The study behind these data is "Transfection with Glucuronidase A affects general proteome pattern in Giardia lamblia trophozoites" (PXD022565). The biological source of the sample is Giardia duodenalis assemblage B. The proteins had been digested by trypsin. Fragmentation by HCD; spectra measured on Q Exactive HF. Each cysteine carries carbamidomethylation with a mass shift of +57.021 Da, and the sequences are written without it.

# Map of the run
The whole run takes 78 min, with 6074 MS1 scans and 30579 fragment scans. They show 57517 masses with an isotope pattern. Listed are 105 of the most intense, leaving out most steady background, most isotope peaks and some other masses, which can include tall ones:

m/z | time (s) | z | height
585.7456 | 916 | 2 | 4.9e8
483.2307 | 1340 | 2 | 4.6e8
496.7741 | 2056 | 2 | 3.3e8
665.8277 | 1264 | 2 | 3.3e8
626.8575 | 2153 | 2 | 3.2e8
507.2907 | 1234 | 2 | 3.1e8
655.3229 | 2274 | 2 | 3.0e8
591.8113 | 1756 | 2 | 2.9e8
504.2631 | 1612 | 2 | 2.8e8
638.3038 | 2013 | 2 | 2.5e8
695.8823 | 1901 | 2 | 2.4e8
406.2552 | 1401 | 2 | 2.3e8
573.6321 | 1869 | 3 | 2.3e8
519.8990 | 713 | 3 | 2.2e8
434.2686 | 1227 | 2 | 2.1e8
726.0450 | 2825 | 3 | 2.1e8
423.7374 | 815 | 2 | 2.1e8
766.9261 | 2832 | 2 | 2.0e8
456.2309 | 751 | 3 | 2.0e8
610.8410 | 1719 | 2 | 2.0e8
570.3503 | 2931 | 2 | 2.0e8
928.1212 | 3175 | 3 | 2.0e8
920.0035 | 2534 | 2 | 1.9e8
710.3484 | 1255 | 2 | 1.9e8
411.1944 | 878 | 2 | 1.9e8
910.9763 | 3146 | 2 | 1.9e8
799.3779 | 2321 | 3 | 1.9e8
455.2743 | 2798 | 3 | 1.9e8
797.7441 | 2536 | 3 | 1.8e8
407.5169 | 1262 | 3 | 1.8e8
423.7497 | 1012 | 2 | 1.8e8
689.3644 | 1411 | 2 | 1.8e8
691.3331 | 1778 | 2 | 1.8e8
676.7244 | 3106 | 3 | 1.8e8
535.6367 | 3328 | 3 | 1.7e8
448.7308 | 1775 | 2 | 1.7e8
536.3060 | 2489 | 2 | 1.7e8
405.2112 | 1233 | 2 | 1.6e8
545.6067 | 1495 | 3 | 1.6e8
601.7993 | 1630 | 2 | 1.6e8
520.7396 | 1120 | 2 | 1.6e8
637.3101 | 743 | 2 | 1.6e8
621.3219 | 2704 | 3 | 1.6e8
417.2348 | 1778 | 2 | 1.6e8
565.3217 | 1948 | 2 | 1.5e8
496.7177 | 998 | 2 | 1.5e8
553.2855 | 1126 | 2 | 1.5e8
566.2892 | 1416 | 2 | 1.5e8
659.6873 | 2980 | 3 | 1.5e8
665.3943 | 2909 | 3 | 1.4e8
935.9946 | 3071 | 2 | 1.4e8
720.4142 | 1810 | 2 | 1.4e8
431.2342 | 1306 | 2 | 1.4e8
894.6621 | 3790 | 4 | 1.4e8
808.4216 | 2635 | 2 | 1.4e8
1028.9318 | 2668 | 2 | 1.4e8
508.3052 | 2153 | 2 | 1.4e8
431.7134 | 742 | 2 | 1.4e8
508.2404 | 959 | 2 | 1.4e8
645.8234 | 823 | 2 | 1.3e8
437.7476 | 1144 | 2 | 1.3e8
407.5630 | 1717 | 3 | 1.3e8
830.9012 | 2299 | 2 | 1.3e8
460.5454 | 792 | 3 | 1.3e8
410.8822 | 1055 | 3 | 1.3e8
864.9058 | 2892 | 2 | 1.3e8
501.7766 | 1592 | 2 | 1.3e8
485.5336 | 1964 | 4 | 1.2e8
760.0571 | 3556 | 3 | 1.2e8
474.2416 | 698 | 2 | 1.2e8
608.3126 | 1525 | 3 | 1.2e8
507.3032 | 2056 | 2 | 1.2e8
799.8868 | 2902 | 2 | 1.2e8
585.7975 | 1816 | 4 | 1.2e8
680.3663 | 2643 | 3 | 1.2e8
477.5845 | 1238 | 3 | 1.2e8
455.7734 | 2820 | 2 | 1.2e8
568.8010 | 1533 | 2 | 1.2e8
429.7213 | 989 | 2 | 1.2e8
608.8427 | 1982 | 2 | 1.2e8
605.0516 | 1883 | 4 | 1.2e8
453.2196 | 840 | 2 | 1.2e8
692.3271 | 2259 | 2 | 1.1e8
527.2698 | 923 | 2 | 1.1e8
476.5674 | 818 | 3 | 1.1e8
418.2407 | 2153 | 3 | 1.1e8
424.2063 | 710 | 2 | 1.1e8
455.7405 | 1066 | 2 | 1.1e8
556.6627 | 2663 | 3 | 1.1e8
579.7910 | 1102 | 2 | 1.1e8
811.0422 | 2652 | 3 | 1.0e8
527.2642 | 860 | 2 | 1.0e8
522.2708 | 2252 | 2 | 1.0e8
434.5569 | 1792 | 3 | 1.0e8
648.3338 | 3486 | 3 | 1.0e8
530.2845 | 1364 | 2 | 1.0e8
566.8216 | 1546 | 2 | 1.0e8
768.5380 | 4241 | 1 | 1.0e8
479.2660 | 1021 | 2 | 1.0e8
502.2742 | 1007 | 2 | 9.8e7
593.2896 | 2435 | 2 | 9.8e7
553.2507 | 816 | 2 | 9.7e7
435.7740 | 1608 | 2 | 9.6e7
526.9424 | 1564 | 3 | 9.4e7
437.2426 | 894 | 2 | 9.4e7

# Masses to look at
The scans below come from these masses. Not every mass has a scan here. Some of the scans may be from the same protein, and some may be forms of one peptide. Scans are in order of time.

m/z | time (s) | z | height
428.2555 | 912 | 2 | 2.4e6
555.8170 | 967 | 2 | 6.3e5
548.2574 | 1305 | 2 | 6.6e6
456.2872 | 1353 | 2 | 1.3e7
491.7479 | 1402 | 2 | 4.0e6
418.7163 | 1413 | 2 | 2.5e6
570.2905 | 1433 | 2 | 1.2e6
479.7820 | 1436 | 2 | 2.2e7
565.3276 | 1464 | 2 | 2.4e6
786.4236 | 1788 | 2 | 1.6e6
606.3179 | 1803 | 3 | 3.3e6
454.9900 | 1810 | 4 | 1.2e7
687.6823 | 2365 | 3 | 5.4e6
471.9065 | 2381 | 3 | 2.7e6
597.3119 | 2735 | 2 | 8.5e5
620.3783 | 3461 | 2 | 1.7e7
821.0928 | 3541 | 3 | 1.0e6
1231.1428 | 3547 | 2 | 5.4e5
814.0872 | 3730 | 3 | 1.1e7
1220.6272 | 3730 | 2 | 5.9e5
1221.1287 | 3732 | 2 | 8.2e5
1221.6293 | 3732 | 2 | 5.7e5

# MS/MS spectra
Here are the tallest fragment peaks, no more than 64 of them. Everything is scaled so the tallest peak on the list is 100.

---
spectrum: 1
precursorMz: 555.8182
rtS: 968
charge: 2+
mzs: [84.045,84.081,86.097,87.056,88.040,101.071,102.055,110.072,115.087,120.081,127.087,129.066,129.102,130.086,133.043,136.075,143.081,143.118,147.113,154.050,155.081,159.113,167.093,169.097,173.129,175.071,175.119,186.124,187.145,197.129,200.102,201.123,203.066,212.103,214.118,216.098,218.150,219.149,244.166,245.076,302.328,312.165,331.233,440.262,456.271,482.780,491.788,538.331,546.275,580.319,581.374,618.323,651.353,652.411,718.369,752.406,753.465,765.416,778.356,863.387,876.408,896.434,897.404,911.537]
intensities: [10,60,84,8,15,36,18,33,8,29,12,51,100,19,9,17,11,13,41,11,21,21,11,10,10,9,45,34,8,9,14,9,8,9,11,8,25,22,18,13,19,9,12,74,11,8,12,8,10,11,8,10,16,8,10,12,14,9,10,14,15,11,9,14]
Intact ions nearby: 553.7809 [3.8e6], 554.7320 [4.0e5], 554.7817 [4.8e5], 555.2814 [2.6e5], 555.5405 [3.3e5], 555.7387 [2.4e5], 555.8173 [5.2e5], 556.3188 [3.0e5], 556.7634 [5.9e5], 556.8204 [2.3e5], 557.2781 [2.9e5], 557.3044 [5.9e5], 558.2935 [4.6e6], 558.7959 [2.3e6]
Best match: GAAGTTAHIIAK, 99%
Ions assigned: 129.102 y1-18, 86.097 imm. L/I, 84.081 imm. K-17, 129.066 b2, 147.113 y1, 101.071 a2, 110.072 imm. H, 218.150 y2, 130.086 y1-17, 911.537 y9, 753.465 y7, 200.102 b3, 331.233 y3, 491.788 y10^2, 456.271 y9^2, 201.123 y2-17, 482.780 y10-18^2, 652.411 y6, 581.374 y5

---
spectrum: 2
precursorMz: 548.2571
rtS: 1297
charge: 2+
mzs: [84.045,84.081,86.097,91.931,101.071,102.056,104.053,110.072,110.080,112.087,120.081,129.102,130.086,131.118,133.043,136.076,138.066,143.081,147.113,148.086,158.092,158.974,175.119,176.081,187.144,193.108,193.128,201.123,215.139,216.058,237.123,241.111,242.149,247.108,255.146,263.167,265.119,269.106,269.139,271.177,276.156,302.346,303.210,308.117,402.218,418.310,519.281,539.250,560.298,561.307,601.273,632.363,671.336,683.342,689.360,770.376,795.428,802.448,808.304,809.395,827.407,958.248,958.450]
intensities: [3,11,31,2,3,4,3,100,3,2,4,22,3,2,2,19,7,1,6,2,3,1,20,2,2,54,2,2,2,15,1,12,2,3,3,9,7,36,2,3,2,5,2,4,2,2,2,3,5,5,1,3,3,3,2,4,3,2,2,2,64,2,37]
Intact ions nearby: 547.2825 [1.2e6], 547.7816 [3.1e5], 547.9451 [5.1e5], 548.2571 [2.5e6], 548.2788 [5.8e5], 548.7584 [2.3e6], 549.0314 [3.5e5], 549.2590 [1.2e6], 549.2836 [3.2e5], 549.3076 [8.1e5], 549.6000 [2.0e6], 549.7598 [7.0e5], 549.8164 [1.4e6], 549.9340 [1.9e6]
Best match: HMGSYTMIR, 99%
Ions assigned: 110.072 imm. H, 827.407 y7, 958.450 y8, 269.106 b2, 86.097 imm. L/I, 175.119 y1, 136.076 imm. Y, 241.111 a2, 265.119 int. YT, 770.376 y6, 308.117 b3-18, 247.108 int. YT-18, 539.250 parent-18^2, 104.053 imm. M, 271.177 y2-17, 683.342 y5, 158.092 y1-17, 809.395 y7-18, 808.304 b7, 112.087 imm. R-17, 402.218 y3-17, 237.123 int. YT-28

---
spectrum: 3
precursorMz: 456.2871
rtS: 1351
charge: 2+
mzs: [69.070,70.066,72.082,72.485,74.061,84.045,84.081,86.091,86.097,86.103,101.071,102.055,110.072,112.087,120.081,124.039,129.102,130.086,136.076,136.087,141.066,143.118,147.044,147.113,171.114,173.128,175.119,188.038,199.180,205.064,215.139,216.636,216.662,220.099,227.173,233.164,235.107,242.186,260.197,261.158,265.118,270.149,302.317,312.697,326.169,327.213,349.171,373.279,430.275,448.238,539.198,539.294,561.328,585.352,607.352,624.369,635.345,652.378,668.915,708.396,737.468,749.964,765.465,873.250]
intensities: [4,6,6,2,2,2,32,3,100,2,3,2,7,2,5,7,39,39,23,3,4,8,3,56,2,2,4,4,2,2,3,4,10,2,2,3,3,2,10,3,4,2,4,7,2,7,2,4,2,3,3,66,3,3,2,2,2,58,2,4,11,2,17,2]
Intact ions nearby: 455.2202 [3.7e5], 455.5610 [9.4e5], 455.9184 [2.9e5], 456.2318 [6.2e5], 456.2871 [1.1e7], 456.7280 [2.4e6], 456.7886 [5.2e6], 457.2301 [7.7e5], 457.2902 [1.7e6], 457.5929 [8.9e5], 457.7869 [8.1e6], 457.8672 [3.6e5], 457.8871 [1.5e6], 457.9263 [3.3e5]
Best match: GIRPDIIK, 99%
Ions assigned: 86.097 imm. L/I, 539.294 b5, 652.378 b6, 147.113 y1, 130.086 y1-17, 129.102 y1-18, 84.081 imm. K-17, 765.465 b7, 737.468 a7, 260.197 y2, 143.118 a2, 327.213 b3, 70.066 imm. P, 373.279 y3, 585.352 y5, 112.087 imm. R-17, 199.180 int. II-28, 171.114 b2, 635.345 b6-17, 242.186 y2-18, 326.169 int. PDI, 270.149 b5^2, 227.173 int. II

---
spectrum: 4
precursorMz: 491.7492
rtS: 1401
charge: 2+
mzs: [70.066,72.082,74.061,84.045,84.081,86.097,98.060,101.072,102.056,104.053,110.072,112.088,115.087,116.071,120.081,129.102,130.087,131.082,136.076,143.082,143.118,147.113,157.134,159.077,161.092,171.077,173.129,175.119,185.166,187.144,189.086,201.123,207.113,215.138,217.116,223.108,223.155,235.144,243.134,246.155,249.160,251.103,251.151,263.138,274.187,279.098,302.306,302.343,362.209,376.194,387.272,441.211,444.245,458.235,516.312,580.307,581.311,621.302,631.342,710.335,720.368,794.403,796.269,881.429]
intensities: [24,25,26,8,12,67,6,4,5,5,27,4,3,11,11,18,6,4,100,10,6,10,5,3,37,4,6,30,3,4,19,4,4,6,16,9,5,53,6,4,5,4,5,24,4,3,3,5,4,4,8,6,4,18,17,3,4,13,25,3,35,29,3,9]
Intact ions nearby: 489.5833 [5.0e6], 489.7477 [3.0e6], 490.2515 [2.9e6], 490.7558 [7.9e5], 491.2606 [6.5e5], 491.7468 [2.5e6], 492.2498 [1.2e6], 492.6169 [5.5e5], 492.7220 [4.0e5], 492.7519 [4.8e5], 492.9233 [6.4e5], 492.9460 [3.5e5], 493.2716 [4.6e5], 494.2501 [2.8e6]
Best match: TSYDEIVR, 90%
Ions assigned: 136.076 imm. Y, 86.097 imm. L/I, 161.092 a2, 175.119 y1, 794.403 y6, 74.061 a1, 72.082 imm. V, 631.342 y5, 189.086 b2, 516.312 y4, 223.108 int. SY-28, 881.429 y7, 84.045 imm. E-18, 387.272 y3, 215.138 int. EI-28, 243.134 int. EI, 102.056 imm. E, 274.187 y2, 112.088 imm. R-17, 251.103 int. SY, 171.077 b2-18, 279.098 int. YD

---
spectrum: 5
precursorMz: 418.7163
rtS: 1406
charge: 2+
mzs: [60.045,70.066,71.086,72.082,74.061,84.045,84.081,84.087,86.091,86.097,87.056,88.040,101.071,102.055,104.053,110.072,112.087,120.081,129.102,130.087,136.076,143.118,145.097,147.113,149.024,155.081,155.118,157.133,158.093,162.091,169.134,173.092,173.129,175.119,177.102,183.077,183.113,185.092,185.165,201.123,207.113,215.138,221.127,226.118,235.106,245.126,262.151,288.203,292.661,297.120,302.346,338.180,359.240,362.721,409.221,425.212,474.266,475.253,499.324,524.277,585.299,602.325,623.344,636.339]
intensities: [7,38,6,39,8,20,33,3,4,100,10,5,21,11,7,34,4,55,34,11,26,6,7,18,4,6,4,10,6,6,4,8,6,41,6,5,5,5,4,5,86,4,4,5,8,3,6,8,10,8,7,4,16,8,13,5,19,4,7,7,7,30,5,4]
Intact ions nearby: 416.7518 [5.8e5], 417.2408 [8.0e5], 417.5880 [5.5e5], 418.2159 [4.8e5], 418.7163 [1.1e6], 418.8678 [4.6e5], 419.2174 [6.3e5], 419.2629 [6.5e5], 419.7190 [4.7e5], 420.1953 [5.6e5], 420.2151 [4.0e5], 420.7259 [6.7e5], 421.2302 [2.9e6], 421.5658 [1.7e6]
Best match: SFQDALR, 99%
Ions assigned: 86.097 imm. L/I, 207.113 a2, 120.081 imm. F, 175.119 y1, 602.325 y5, 101.071 imm. Q, 84.045 imm. Q-17, 474.266 y4, 359.240 y3, 292.661 y5-18^2, 235.106 b2, 288.203 y2, 585.299 y5-17, 60.045 a1, 158.093 y1-17, 88.040 imm. D, 112.087 imm. R-17

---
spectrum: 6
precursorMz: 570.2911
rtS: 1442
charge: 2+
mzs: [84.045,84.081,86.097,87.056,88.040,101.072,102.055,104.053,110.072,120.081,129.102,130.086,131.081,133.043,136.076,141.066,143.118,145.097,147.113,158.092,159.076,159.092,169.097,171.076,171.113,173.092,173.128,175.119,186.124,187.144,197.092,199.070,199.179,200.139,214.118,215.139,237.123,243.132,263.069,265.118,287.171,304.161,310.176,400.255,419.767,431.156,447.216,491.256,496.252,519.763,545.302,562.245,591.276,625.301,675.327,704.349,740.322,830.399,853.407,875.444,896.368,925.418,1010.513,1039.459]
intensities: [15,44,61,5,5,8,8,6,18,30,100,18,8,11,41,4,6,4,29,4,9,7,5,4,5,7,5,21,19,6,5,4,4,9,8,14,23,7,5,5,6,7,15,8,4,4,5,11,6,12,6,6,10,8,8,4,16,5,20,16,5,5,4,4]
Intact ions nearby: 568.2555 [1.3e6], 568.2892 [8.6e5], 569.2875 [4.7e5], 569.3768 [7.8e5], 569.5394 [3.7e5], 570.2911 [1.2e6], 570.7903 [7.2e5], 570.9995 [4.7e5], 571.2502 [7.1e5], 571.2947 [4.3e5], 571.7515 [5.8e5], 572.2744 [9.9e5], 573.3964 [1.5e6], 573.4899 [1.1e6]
Best match: TGKIDEWYK, 99%
Ions assigned: 129.102 y1-18, 86.097 imm. L/I, 84.081 imm. K-17, 136.076 imm. Y, 147.113 y1, 853.407 y6, 130.086 y1-17, 740.322 y5, 310.176 y2, 84.045 imm. E-18, 519.763 y8^2, 491.256 y7^2, 159.076 b2, 102.055 imm. E, 131.081 a2, 400.255 b4, 625.301 y4, 159.092 imm. W, 496.252 y3, 287.171 b3, 830.399 b7, 88.040 imm. D, 431.156 int. DEW, 141.066 b2-18

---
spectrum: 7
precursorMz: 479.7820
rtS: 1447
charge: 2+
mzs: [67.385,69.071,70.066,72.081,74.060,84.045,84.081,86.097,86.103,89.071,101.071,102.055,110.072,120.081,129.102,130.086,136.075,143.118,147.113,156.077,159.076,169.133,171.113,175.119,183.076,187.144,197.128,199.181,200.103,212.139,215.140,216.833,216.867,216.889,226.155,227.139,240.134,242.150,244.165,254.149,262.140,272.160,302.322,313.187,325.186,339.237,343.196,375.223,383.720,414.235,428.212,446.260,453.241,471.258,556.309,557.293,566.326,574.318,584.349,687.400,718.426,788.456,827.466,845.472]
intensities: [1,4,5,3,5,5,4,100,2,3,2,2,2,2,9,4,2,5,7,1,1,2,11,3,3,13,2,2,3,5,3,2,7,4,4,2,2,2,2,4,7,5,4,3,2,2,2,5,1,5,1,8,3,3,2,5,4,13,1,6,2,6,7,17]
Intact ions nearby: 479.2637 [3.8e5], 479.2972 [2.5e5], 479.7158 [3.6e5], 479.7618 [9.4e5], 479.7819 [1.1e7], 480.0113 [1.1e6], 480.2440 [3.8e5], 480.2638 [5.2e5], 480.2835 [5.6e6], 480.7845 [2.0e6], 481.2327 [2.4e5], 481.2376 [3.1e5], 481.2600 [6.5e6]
Best match: IGTIQAIDK, 99%
Ions assigned: 86.097 imm. L/I, 845.472 y8, 187.144 int. TI-28, 574.318 y5, 171.113 b2, 129.102 y1-18, 446.260 y4, 147.113 y1, 262.140 y2, 827.466 y8-18, 788.456 y7, 687.400 y6, 375.223 y3, 414.235 y8-18^2, 143.118 a2, 74.060 imm. T, 557.293 y5-17, 272.160 b3, 84.045 imm. Q-17, 84.081 imm. K-17, 254.149 b3-18, 566.326 b6-18, 130.086 y1-17, 200.103 int. QA, 313.187 int. IQA, 215.140 int. TI, 343.196 int. TIQ, 197.128 int. TI-18, 101.071 imm. Q, 244.165 a3, 242.150 int. IQ, 556.309 y5-18, 325.186 int. TIQ-18, 159.076 int. GT, 428.212 int. QAID

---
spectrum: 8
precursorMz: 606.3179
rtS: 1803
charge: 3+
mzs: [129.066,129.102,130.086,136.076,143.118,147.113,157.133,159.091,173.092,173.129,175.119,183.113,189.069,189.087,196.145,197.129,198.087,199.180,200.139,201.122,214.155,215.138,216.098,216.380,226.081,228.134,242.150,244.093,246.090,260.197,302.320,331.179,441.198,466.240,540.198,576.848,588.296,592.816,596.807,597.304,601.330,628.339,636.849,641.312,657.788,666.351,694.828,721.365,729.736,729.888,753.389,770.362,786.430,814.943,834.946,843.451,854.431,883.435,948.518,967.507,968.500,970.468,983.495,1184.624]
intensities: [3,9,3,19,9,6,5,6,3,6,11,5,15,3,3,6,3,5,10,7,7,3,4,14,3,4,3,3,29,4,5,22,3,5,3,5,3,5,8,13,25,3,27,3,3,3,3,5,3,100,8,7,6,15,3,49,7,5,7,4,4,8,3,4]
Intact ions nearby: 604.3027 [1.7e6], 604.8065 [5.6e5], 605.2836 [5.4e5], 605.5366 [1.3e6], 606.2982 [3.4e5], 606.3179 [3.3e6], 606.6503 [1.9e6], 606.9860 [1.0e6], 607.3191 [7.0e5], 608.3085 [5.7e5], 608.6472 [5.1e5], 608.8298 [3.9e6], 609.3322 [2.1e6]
Best match: MGGIWAPRPTNGPHGLR, 99%
Ions assigned: 729.888 y13^2, 843.451 y16^2, 246.090 b3, 636.849 y12^2, 601.330 y11^2, 189.069 b2, 814.943 y15^2, 175.119 y1, 159.091 imm. W, 786.430 y14^2, 466.240 y9-17^2, 592.816 y11-17^2, 216.098 int. TN, 1184.624 y11-17, 228.134 int. GGI, 628.339 y12-17^2, 198.087 int. TN-18, 834.946 y16-17^2

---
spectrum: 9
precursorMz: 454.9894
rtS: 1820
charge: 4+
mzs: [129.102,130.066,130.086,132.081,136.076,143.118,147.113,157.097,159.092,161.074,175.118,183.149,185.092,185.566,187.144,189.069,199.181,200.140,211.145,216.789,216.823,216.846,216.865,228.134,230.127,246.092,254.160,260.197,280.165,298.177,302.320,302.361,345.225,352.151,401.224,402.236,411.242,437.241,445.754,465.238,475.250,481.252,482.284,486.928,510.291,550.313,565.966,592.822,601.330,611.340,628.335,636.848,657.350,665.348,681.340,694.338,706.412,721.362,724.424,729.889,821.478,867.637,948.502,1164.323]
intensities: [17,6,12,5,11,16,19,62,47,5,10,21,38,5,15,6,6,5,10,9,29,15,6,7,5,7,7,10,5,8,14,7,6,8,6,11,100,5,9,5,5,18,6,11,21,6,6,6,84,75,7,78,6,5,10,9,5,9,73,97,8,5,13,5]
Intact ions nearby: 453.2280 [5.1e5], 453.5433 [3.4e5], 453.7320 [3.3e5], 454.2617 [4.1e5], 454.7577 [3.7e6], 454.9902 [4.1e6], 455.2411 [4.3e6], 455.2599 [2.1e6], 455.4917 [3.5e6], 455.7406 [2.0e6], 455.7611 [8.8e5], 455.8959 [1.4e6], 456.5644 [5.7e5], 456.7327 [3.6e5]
Same neutral mass as scan 8, at another charge and at about the same time. Recurring here: scan 8's b2, b3, y1, y11^2, y12^2 and y13^2.
Best match: MGGIWAPRPTNGPHGLR, 99%
Ions assigned: 729.889 y13^2, 601.330 y11^2, 636.848 y12^2, 159.092 imm. W, 948.502 y9, 486.928 y13^3, 175.118 y1, 228.134 int. GGI, 246.092 b3, 628.335 y12-17^2, 189.069 b2, 592.822 y11-17^2, 401.224 y11^3, 482.284 y4, 345.225 y3, 161.074 a2

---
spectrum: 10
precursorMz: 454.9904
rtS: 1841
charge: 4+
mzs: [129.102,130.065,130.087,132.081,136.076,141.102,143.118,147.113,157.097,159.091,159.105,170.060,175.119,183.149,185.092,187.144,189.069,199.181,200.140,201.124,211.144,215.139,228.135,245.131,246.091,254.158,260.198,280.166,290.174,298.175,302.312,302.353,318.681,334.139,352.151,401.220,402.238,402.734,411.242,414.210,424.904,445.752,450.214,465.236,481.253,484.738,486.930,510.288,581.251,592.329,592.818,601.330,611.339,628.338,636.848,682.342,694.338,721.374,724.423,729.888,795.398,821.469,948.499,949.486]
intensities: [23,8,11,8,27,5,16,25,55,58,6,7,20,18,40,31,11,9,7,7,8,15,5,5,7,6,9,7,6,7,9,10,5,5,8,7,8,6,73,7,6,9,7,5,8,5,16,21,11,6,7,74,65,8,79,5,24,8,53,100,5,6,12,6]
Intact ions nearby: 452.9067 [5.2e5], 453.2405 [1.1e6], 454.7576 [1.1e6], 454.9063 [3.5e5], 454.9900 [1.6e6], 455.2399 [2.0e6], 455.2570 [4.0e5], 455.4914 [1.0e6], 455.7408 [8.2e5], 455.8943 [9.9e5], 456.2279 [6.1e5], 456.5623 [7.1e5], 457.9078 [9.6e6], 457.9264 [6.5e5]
Same neutral mass as scan 8, in a different charge state. The peaks in common include that scan's b2, b3, y1, y11^2, y12^2 and y13^2.
Best match: MGGIWAPRPTNGPHGLR, 99%
Ions assigned: 729.888 y13^2, 636.848 y12^2, 601.330 y11^2, 159.091 imm. W, 175.119 y1, 486.930 y13^3, 948.499 y9, 189.069 b2, 628.338 y12-17^2, 721.374 y13-17^2, 592.818 y11-17^2, 414.210 int. GGIW, 246.091 b3, 401.220 y11^3, 424.904 y12^3, 592.329 y11-18^2, 290.174 y5^2, 228.135 int. GGI, 318.681 y6^2

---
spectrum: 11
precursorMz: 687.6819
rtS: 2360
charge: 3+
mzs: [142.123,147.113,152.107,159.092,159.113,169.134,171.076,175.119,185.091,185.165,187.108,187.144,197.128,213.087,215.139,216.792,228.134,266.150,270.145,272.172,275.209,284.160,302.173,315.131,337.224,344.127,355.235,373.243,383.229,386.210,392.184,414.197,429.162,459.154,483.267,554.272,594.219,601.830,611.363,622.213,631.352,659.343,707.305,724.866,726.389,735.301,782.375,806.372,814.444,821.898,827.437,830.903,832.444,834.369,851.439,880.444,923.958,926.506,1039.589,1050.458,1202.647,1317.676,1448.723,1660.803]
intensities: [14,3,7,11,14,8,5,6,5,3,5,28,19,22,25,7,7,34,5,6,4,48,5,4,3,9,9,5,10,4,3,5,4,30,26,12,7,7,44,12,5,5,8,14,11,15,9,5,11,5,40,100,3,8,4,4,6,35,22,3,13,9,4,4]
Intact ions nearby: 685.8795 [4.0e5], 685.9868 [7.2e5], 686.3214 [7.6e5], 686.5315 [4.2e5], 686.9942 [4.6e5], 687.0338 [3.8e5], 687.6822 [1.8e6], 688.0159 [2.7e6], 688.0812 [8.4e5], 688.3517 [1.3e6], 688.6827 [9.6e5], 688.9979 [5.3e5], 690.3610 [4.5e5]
Best match: LTSVPDMDYLVTDKPNPR, 99%
Ions assigned: 830.903 y14^2, 284.160 b3-18, 611.363 y5, 827.437 y7, 926.506 y8, 459.154 int. PDMD, 187.144 a2, 483.267 y4, 215.139 b2, 213.087 int. PD, 1039.589 y9, 197.128 b2-18, 735.301 int. PDMDYL, 159.113 int. SV-28, 724.866 y12^2, 1202.647 y10, 622.213 int. PDMDY, 726.389 y6, 383.229 b4-18, 1317.676 y11, 344.127 int. PDM, 782.375 y13^2, 601.830 y10^2, 175.119 y1, 272.172 y2, 923.958 y16^2, 302.173 b3, 821.898 y14-18^2, 659.343 y11^2, 185.091 int. PD-28, 187.108 int. SV, 880.444 y15^2, 1660.803 y14, 386.210 y3, 1448.723 y12, 392.184 int. DYL

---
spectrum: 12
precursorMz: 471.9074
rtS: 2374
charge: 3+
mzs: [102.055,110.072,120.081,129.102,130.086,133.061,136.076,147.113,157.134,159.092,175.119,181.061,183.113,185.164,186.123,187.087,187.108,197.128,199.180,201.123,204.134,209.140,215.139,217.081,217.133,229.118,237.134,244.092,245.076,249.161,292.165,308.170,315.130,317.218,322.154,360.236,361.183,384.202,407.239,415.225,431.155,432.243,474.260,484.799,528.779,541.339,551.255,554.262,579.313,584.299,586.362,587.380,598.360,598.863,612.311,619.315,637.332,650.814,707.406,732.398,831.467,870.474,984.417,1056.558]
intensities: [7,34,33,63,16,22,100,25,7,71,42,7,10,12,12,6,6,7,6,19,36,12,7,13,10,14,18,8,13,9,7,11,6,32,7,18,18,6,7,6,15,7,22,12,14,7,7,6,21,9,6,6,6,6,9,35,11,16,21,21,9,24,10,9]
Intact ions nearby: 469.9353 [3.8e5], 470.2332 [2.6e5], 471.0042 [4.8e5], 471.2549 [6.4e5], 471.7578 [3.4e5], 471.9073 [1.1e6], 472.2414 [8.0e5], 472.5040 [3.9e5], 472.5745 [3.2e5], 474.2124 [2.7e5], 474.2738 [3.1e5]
Best match: IDEWYKFDIGK, 99%
Ions assigned: 136.076 imm. Y, 159.092 imm. W, 129.102 y1-18, 204.134 y2, 120.081 imm. F, 317.218 y3, 147.113 y1, 870.474 y7, 707.406 y6, 579.313 y5, 201.123 a2, 130.086 y1-17, 650.814 y10^2, 431.155 int. DEW, 528.779 y8^2, 229.118 b2, 245.076 int. DE, 217.081 int. DE-28, 186.123 y2-18, 1056.558 y8, 584.299 y9-18^2, 102.055 imm. E, 432.243 y4, 292.165 int. YK, 554.262 int. YKFD, 187.108 y2-17
Likely also present: DQAVHVPFGVVLGSDGKR, 4+, precursor 471.00. Ions: 175.119 y1, 244.092 b2, 315.130 b3, 360.236 y3, 551.255 b5, 619.315 y6, 732.398 y7, 831.467 y8

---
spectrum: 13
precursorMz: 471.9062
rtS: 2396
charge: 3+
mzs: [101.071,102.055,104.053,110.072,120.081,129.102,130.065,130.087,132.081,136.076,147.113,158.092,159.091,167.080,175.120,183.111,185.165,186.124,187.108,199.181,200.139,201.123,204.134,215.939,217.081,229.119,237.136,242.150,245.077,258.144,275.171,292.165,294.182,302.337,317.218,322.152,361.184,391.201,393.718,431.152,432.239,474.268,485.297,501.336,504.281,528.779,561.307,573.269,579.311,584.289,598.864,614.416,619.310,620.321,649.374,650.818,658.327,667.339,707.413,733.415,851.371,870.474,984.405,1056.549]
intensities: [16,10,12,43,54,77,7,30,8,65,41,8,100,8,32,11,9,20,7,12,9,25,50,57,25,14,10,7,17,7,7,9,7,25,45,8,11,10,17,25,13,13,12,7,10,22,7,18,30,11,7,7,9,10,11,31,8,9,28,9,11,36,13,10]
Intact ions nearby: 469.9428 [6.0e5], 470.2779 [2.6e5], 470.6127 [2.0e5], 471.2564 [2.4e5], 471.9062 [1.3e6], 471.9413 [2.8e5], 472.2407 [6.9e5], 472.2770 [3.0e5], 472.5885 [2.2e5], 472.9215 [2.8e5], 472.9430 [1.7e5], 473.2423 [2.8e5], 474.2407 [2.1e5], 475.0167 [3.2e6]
Same precursor as scan 12 and at about the same time. Shared peaks include scan 12's y3, y4, y5, y6, y7, y8, y8^2 and y10^2.
Best match: IDEWYKFDIGK, 99%
Ions assigned: 159.091 imm. W, 129.102 y1-18, 136.076 imm. Y, 120.081 imm. F, 204.134 y2, 317.218 y3, 147.113 y1, 870.474 y7, 650.818 y10^2, 579.311 y5, 130.087 y1-17, 707.413 y6, 201.123 a2, 217.081 int. DE-28, 528.779 y8^2, 186.124 y2-18, 245.077 int. DE, 229.119 b2, 432.239 y4, 584.289 y9-18^2, 504.281 int. KFDI, 391.201 int. KFD, 102.055 imm. E, 1056.549 y8, 292.165 int. YK, 187.108 y2-17, 561.307 y5-18

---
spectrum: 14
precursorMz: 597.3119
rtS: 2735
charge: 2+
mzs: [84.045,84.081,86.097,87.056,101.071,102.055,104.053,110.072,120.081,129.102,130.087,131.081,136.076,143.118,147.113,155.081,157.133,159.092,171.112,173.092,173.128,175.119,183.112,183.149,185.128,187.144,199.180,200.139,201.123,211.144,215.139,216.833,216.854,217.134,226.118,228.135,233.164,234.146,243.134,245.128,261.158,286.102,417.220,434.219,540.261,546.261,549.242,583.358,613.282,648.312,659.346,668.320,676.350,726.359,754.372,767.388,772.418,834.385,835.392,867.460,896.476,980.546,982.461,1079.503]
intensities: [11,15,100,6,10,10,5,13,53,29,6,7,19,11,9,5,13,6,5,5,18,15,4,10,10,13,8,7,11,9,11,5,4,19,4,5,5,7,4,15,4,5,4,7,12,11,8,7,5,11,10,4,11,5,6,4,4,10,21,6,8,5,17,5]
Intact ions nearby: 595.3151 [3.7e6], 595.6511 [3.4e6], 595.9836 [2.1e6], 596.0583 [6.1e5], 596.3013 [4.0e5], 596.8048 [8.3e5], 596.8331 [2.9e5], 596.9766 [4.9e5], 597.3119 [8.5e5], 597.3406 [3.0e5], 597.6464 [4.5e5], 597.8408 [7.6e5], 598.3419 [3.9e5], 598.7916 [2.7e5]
Best match: IPFWVDVCR as its M+2 isotope, 75%
Ions assigned: 86.097 imm. L/I, 120.081 imm. F, 835.392 y6 13C, 175.119 y1, 648.312 y5, 183.149 a2, 834.385 y6, 211.144 b2, 549.242 y4, 434.219 y3, 159.092 imm. W

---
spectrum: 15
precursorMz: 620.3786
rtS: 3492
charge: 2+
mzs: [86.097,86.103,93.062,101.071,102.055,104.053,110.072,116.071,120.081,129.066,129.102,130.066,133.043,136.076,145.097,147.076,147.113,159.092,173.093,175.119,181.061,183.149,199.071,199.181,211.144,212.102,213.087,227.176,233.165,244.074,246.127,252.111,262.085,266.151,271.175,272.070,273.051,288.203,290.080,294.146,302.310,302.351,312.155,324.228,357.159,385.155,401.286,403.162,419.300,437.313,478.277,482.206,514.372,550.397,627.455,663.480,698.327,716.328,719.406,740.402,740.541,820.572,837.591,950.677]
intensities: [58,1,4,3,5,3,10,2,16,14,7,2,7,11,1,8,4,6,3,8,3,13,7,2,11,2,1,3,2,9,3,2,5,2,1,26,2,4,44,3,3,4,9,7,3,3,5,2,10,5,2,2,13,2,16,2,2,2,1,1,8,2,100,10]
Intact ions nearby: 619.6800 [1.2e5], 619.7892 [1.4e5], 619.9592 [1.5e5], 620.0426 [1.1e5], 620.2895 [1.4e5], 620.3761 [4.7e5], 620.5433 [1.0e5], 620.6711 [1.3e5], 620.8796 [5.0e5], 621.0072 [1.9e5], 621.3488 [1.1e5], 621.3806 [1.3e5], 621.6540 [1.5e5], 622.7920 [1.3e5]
Best match: ECIPLILILR, 99%
Ions assigned: 837.591 y7, 86.097 imm. L/I, 290.080 b2, 272.070 b2-18, 627.455 y5, 183.149 int. IP-28, 514.372 y4, 211.144 int. IP, 950.677 y8, 419.300 y7^2, 175.119 y1, 740.541 y6, 324.228 int. IPL, 133.043 imm. C(cam), 437.313 int. IPLI, 401.286 y3, 262.085 a2, 102.055 a1, 288.203 y2, 385.155 b3-18, 227.176 int. LI, 403.162 b3, 550.397 int. PLILI, 820.572 y7-17, 482.206 b4-18, 199.181 int. LI-28, 663.480 int. PLILIL, 271.175 y2-17

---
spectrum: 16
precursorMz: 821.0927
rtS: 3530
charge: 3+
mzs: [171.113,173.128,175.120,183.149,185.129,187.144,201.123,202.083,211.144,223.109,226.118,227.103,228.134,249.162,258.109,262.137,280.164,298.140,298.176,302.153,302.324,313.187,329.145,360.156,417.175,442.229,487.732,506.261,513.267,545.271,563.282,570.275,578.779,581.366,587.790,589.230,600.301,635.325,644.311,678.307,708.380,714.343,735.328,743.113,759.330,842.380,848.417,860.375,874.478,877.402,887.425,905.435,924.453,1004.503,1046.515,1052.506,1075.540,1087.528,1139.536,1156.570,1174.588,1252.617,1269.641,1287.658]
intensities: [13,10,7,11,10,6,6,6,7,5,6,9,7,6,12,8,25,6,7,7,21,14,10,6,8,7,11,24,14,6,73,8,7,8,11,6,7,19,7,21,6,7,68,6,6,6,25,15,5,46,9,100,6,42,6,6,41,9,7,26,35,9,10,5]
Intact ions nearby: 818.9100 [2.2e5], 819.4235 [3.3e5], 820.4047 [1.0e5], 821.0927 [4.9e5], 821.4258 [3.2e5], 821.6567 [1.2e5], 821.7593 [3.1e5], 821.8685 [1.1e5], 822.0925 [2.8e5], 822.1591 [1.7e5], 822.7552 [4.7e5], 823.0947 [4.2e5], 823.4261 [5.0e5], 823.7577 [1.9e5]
Best match: ALQEASNYPLSIVAVGLGDGPFDK, 99%
Ions assigned: 905.435 y9, 563.282 y5, 735.328 y7, 877.402 b8, 1004.503 y10, 1075.540 y11, 1174.588 b11, 1156.570 b11-18, 848.417 y8, 280.164 int. PLS-18, 506.261 y4, 678.307 y6, 860.375 b8-17, 313.187 b3, 513.267 b5, 171.113 int. VA, 258.109 int. QE, 183.149 int. PL-28, 173.128 int. LS-28, 185.129 b2, 1269.641 b12-18, 329.145 int. QEA, 1087.528 b10, 887.425 y9-18, 262.137 y2, 581.366 int. PLSIVA, 417.175 int. DGPF, 298.176 int. PLS, 442.229 b4, 228.134 int. AVG, 211.144 int. PL, 600.301 b6, 714.343 b7, 201.123 int. LS, 360.156 int. PFD, 202.083 int. SN, 545.271 y5-18, 874.478 y17^2, 1287.658 b12

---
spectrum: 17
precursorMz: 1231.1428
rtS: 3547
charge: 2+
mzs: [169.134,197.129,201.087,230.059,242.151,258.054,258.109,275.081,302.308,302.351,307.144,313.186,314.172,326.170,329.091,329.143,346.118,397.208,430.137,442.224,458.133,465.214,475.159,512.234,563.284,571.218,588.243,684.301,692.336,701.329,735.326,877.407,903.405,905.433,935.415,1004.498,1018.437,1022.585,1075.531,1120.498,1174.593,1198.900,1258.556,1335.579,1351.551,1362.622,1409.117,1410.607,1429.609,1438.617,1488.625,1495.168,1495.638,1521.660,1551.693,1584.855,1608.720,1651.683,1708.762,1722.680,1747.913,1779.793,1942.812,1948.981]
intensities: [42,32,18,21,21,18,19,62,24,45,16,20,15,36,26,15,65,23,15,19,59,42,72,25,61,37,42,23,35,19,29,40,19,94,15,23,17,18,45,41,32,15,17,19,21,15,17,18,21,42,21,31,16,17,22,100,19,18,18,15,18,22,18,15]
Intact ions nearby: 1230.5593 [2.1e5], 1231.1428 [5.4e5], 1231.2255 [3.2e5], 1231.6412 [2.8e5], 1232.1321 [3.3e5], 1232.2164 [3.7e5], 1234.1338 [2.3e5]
The same neutral mass as scan 16, in a different charge state and at about the same time. Recurring here: that scan's b3, b4, b8, y5, y7, y9, y10 and y11.
Best match: ALQEASNYPLSIVAVGLGDGPFDK, 90%
Ions assigned: 1584.855 y16, 905.433 y9, 563.284 y5, 1075.531 y11, 877.407 b8, 1174.593 y12, 735.326 y7, 1004.498 y10, 313.186 b3, 442.224 b4, 1747.913 y17, 329.143 int. QEA, 1948.981 y19

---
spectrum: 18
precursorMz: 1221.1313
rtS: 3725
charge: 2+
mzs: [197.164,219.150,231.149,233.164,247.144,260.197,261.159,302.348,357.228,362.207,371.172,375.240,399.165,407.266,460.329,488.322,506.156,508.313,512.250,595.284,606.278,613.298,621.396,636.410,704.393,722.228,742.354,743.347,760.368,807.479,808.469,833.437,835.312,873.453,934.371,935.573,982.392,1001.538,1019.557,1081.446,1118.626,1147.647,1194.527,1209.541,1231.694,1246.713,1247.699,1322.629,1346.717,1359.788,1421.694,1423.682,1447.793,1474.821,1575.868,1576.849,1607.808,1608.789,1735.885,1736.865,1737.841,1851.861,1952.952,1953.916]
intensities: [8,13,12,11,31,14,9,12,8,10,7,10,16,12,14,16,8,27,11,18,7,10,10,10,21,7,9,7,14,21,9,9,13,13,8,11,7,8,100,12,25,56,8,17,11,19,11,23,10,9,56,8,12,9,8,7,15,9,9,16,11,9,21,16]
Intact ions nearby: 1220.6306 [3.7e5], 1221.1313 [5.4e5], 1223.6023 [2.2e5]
Best match: KVFITDECTDIVPDWLTFLK as its M+1 isotope, 99%
Ions assigned: 1019.557 y8, 1421.694 b12, 247.144 int. VF, 508.313 y4, 1118.626 y9, 1322.629 b11, 807.479 y6, 704.393 b6, 1952.952 y16, 1209.541 b10, 488.322 b4, 399.165 int. PDW, 1736.865 y14, 1607.808 y13, 460.329 a4, 260.197 y2, 760.368 int. PDWLTF, 219.150 int. VF-28, 407.266 y3, 1447.793 y12, 512.250 int. PDWL, 1231.694 y10, 233.164 int. FI-28, 1346.717 y11, 362.207 int. FIT, 621.396 y5, 613.298 int. PDWLT, 375.240 b3, 833.437 b7, 261.159 int. FI, 1851.861 y15, 1001.538 y8-18, 357.228 b3-18, 506.156 int. TDEC

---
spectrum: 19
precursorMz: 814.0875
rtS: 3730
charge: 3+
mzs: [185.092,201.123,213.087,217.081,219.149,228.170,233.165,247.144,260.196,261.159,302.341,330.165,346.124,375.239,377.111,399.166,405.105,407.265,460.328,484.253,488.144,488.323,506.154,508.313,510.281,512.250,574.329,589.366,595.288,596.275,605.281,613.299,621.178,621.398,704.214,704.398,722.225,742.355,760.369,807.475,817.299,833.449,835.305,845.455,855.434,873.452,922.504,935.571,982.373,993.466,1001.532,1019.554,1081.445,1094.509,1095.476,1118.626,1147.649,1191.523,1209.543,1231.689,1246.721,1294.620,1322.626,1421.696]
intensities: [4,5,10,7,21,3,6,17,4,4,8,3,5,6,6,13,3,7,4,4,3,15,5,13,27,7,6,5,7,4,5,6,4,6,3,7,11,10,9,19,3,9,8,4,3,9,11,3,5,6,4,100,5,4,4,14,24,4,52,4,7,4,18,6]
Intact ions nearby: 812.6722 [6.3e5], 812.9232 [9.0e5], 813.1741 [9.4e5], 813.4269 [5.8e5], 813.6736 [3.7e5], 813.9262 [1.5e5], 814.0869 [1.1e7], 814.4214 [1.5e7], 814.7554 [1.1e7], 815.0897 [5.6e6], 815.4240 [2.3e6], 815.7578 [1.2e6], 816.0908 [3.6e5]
Best match: KVFITDECTDIVPDWLTFLK, 99%
Ions assigned: 1019.554 y8, 1209.543 b10, 510.281 y8^2, 219.149 int. VF-28, 807.475 y6, 1322.626 b11, 247.144 int. VF, 488.323 b4, 1118.626 y9, 508.313 y4, 399.166 int. PDW, 922.504 y7, 213.087 int. PD, 760.369 int. PDWLTF, 833.449 b7, 407.265 y3, 217.081 int. TD, 704.398 b6, 512.250 int. PDWL, 1421.696 b12, 377.111 int. CTD, 233.165 int. FI-28, 375.239 b3, 613.299 int. PDWLT, 993.466 b8, 621.398 y5, 605.281 b10^2, 506.154 int. TDEC, 589.366 b5, 346.124 int. TDE, 261.159 int. FI, 260.196 y2, 185.092 int. PD-28, 460.328 a4, 1001.532 y8-18, 1094.509 b9, 1191.523 b10-18, 596.275 b10-18^2, 330.165 int. ITD, 228.170 b2, 405.105 int. DEC

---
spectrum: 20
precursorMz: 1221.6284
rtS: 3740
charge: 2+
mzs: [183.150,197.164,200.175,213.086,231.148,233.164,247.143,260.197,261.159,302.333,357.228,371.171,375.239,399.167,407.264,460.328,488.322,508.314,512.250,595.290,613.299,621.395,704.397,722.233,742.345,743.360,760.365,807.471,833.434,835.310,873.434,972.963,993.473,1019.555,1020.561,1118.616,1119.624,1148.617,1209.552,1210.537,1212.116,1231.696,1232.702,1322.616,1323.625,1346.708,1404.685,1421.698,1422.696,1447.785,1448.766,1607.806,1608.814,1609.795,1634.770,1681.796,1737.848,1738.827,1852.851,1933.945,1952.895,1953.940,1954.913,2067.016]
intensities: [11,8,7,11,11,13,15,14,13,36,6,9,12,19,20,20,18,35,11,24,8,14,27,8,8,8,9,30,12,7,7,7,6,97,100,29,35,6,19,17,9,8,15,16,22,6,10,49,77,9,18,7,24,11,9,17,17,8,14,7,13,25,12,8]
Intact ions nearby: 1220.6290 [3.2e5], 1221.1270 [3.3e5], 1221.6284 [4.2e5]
Best match: KVFITDECTDIVPDWLTFLK as its M+2 isotope, 99%
Ions assigned: 1020.561 y8 13C, 1019.555 y8, 1422.696 b12 13C, 1421.698 b12, 1119.624 y9 13C, 508.314 y4, 807.471 y6, 1118.616 y9, 704.397 b6, 1608.814 y13 13C, 1323.625 b11 13C, 460.328 a4, 407.264 y3, 1209.552 b10, 399.167 int. PDW, 488.322 b4, 1322.616 b11, 1232.702 y10 13C, 260.197 y2, 621.395 y5, 1952.895 y16, 833.434 b7, 375.239 b3, 512.250 int. PDWL, 1404.685 b12-17, 1447.785 y12, 760.365 int. PDWLTF, 1212.116 parent-17^2, 1231.696 y10, 613.299 int. PDWLT, 1607.806 y13, 200.175 a2, 357.228 b3-18, 993.473 b8

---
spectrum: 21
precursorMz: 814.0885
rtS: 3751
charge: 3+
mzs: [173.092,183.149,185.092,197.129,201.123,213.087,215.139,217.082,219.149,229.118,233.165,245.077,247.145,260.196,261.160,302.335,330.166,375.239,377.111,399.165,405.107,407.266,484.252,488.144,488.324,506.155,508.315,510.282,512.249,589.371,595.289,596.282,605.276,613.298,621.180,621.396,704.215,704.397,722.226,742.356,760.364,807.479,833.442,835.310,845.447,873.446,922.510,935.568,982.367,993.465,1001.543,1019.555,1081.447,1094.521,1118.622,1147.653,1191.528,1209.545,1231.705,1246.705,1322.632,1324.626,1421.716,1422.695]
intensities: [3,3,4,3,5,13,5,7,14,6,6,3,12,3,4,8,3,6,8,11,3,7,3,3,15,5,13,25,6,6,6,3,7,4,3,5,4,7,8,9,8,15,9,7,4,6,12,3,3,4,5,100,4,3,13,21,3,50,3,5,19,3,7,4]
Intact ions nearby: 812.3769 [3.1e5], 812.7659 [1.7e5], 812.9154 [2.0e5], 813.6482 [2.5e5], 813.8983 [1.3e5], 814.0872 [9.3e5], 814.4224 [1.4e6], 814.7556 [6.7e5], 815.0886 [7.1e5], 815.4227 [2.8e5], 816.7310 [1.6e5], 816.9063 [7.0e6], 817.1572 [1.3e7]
Same precursor as scan 19 and at about the same time. The peaks in common include scan 19's y3, y4, y5, y6, y7, y8, y8^2 and y9.
Best match: KVFITDECTDIVPDWLTFLK, 99%
Ions assigned: 1019.555 y8, 1209.545 b10, 510.282 y8^2, 1322.632 b11, 488.324 b4, 807.479 y6, 219.149 int. VF-28, 1118.622 y9, 508.315 y4, 213.087 int. PD, 247.145 int. VF, 922.510 y7, 399.165 int. PDW, 833.442 b7, 760.364 int. PDWLTF, 377.111 int. CTD, 605.276 b10^2, 217.082 int. TD, 407.266 y3, 704.397 b6, 589.371 b5, 233.165 int. FI-28, 512.249 int. PDWL, 375.239 b3, 229.118 int. DI, 621.396 y5, 506.155 int. TDEC, 215.139 int. IT, 1001.543 y8-18, 201.123 int. DI-28, 993.465 b8, 613.298 int. PDWLT, 185.092 int. PD-28, 261.160 int. FI, 330.166 int. ITD, 1231.705 y10, 1094.521 b9, 245.077 int. DE, 260.196 y2, 1191.528 b10-18, 405.107 int. DEC, 197.129 int. VP

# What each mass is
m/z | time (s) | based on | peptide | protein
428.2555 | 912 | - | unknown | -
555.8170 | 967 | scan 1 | GAAGTTAHIIAK | -
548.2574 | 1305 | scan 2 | HMGSYTMIR | 40S ribosomal protein S4 (A0A132NYA8)
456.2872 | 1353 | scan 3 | GIRPDIIK | 40S ribosomal protein S4 (A0A132NYA8)
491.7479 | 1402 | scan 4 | TSYDEIVR | -
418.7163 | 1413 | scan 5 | SFQDALR | -
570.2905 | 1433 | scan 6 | TGKIDEWYK | 40S ribosomal protein S4 (A0A132NYA8)
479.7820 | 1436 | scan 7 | IGTIQAIDK | 40S ribosomal protein S4 (A0A132NYA8)
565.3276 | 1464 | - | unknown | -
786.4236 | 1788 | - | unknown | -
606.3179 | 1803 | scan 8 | MGGIWAPRPTNGPHGLR | 40S ribosomal protein S4 (A0A132NYA8)
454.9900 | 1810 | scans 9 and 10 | MGGIWAPRPTNGPHGLR | 40S ribosomal protein S4 (A0A132NYA8)
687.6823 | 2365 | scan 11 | LTSVPDMDYLVTDKPNPR | -
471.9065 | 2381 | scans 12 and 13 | IDEWYKFDIGK | 40S ribosomal protein S4 (A0A132NYA8)
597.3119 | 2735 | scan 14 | IPFWVDVCR as its M+2 isotope (uncertain) | -
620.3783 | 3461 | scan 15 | ECIPLILILR | 40S ribosomal protein S4 (A0A132NYA8)
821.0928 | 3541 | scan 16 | ALQEASNYPLSIVAVGLGDGPFDK | -
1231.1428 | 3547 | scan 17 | ALQEASNYPLSIVAVGLGDGPFDK | -
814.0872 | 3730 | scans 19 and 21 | KVFITDECTDIVPDWLTFLK | -
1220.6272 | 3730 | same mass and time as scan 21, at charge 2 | KVFITDECTDIVPDWLTFLK | -
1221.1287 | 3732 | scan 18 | KVFITDECTDIVPDWLTFLK as its M+1 isotope | -
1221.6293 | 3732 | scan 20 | KVFITDECTDIVPDWLTFLK as its M+2 isotope | -

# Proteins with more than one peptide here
- Scans 2, 3, 6, 7, 8, 9, 10, 12, 13 and 15: 7 peptides of 40S ribosomal protein S4 (QR46_0942, A0A132NYA8). These scans cover residues 23-49, 166-179, 192-209 and 242-249 of its 267 residues.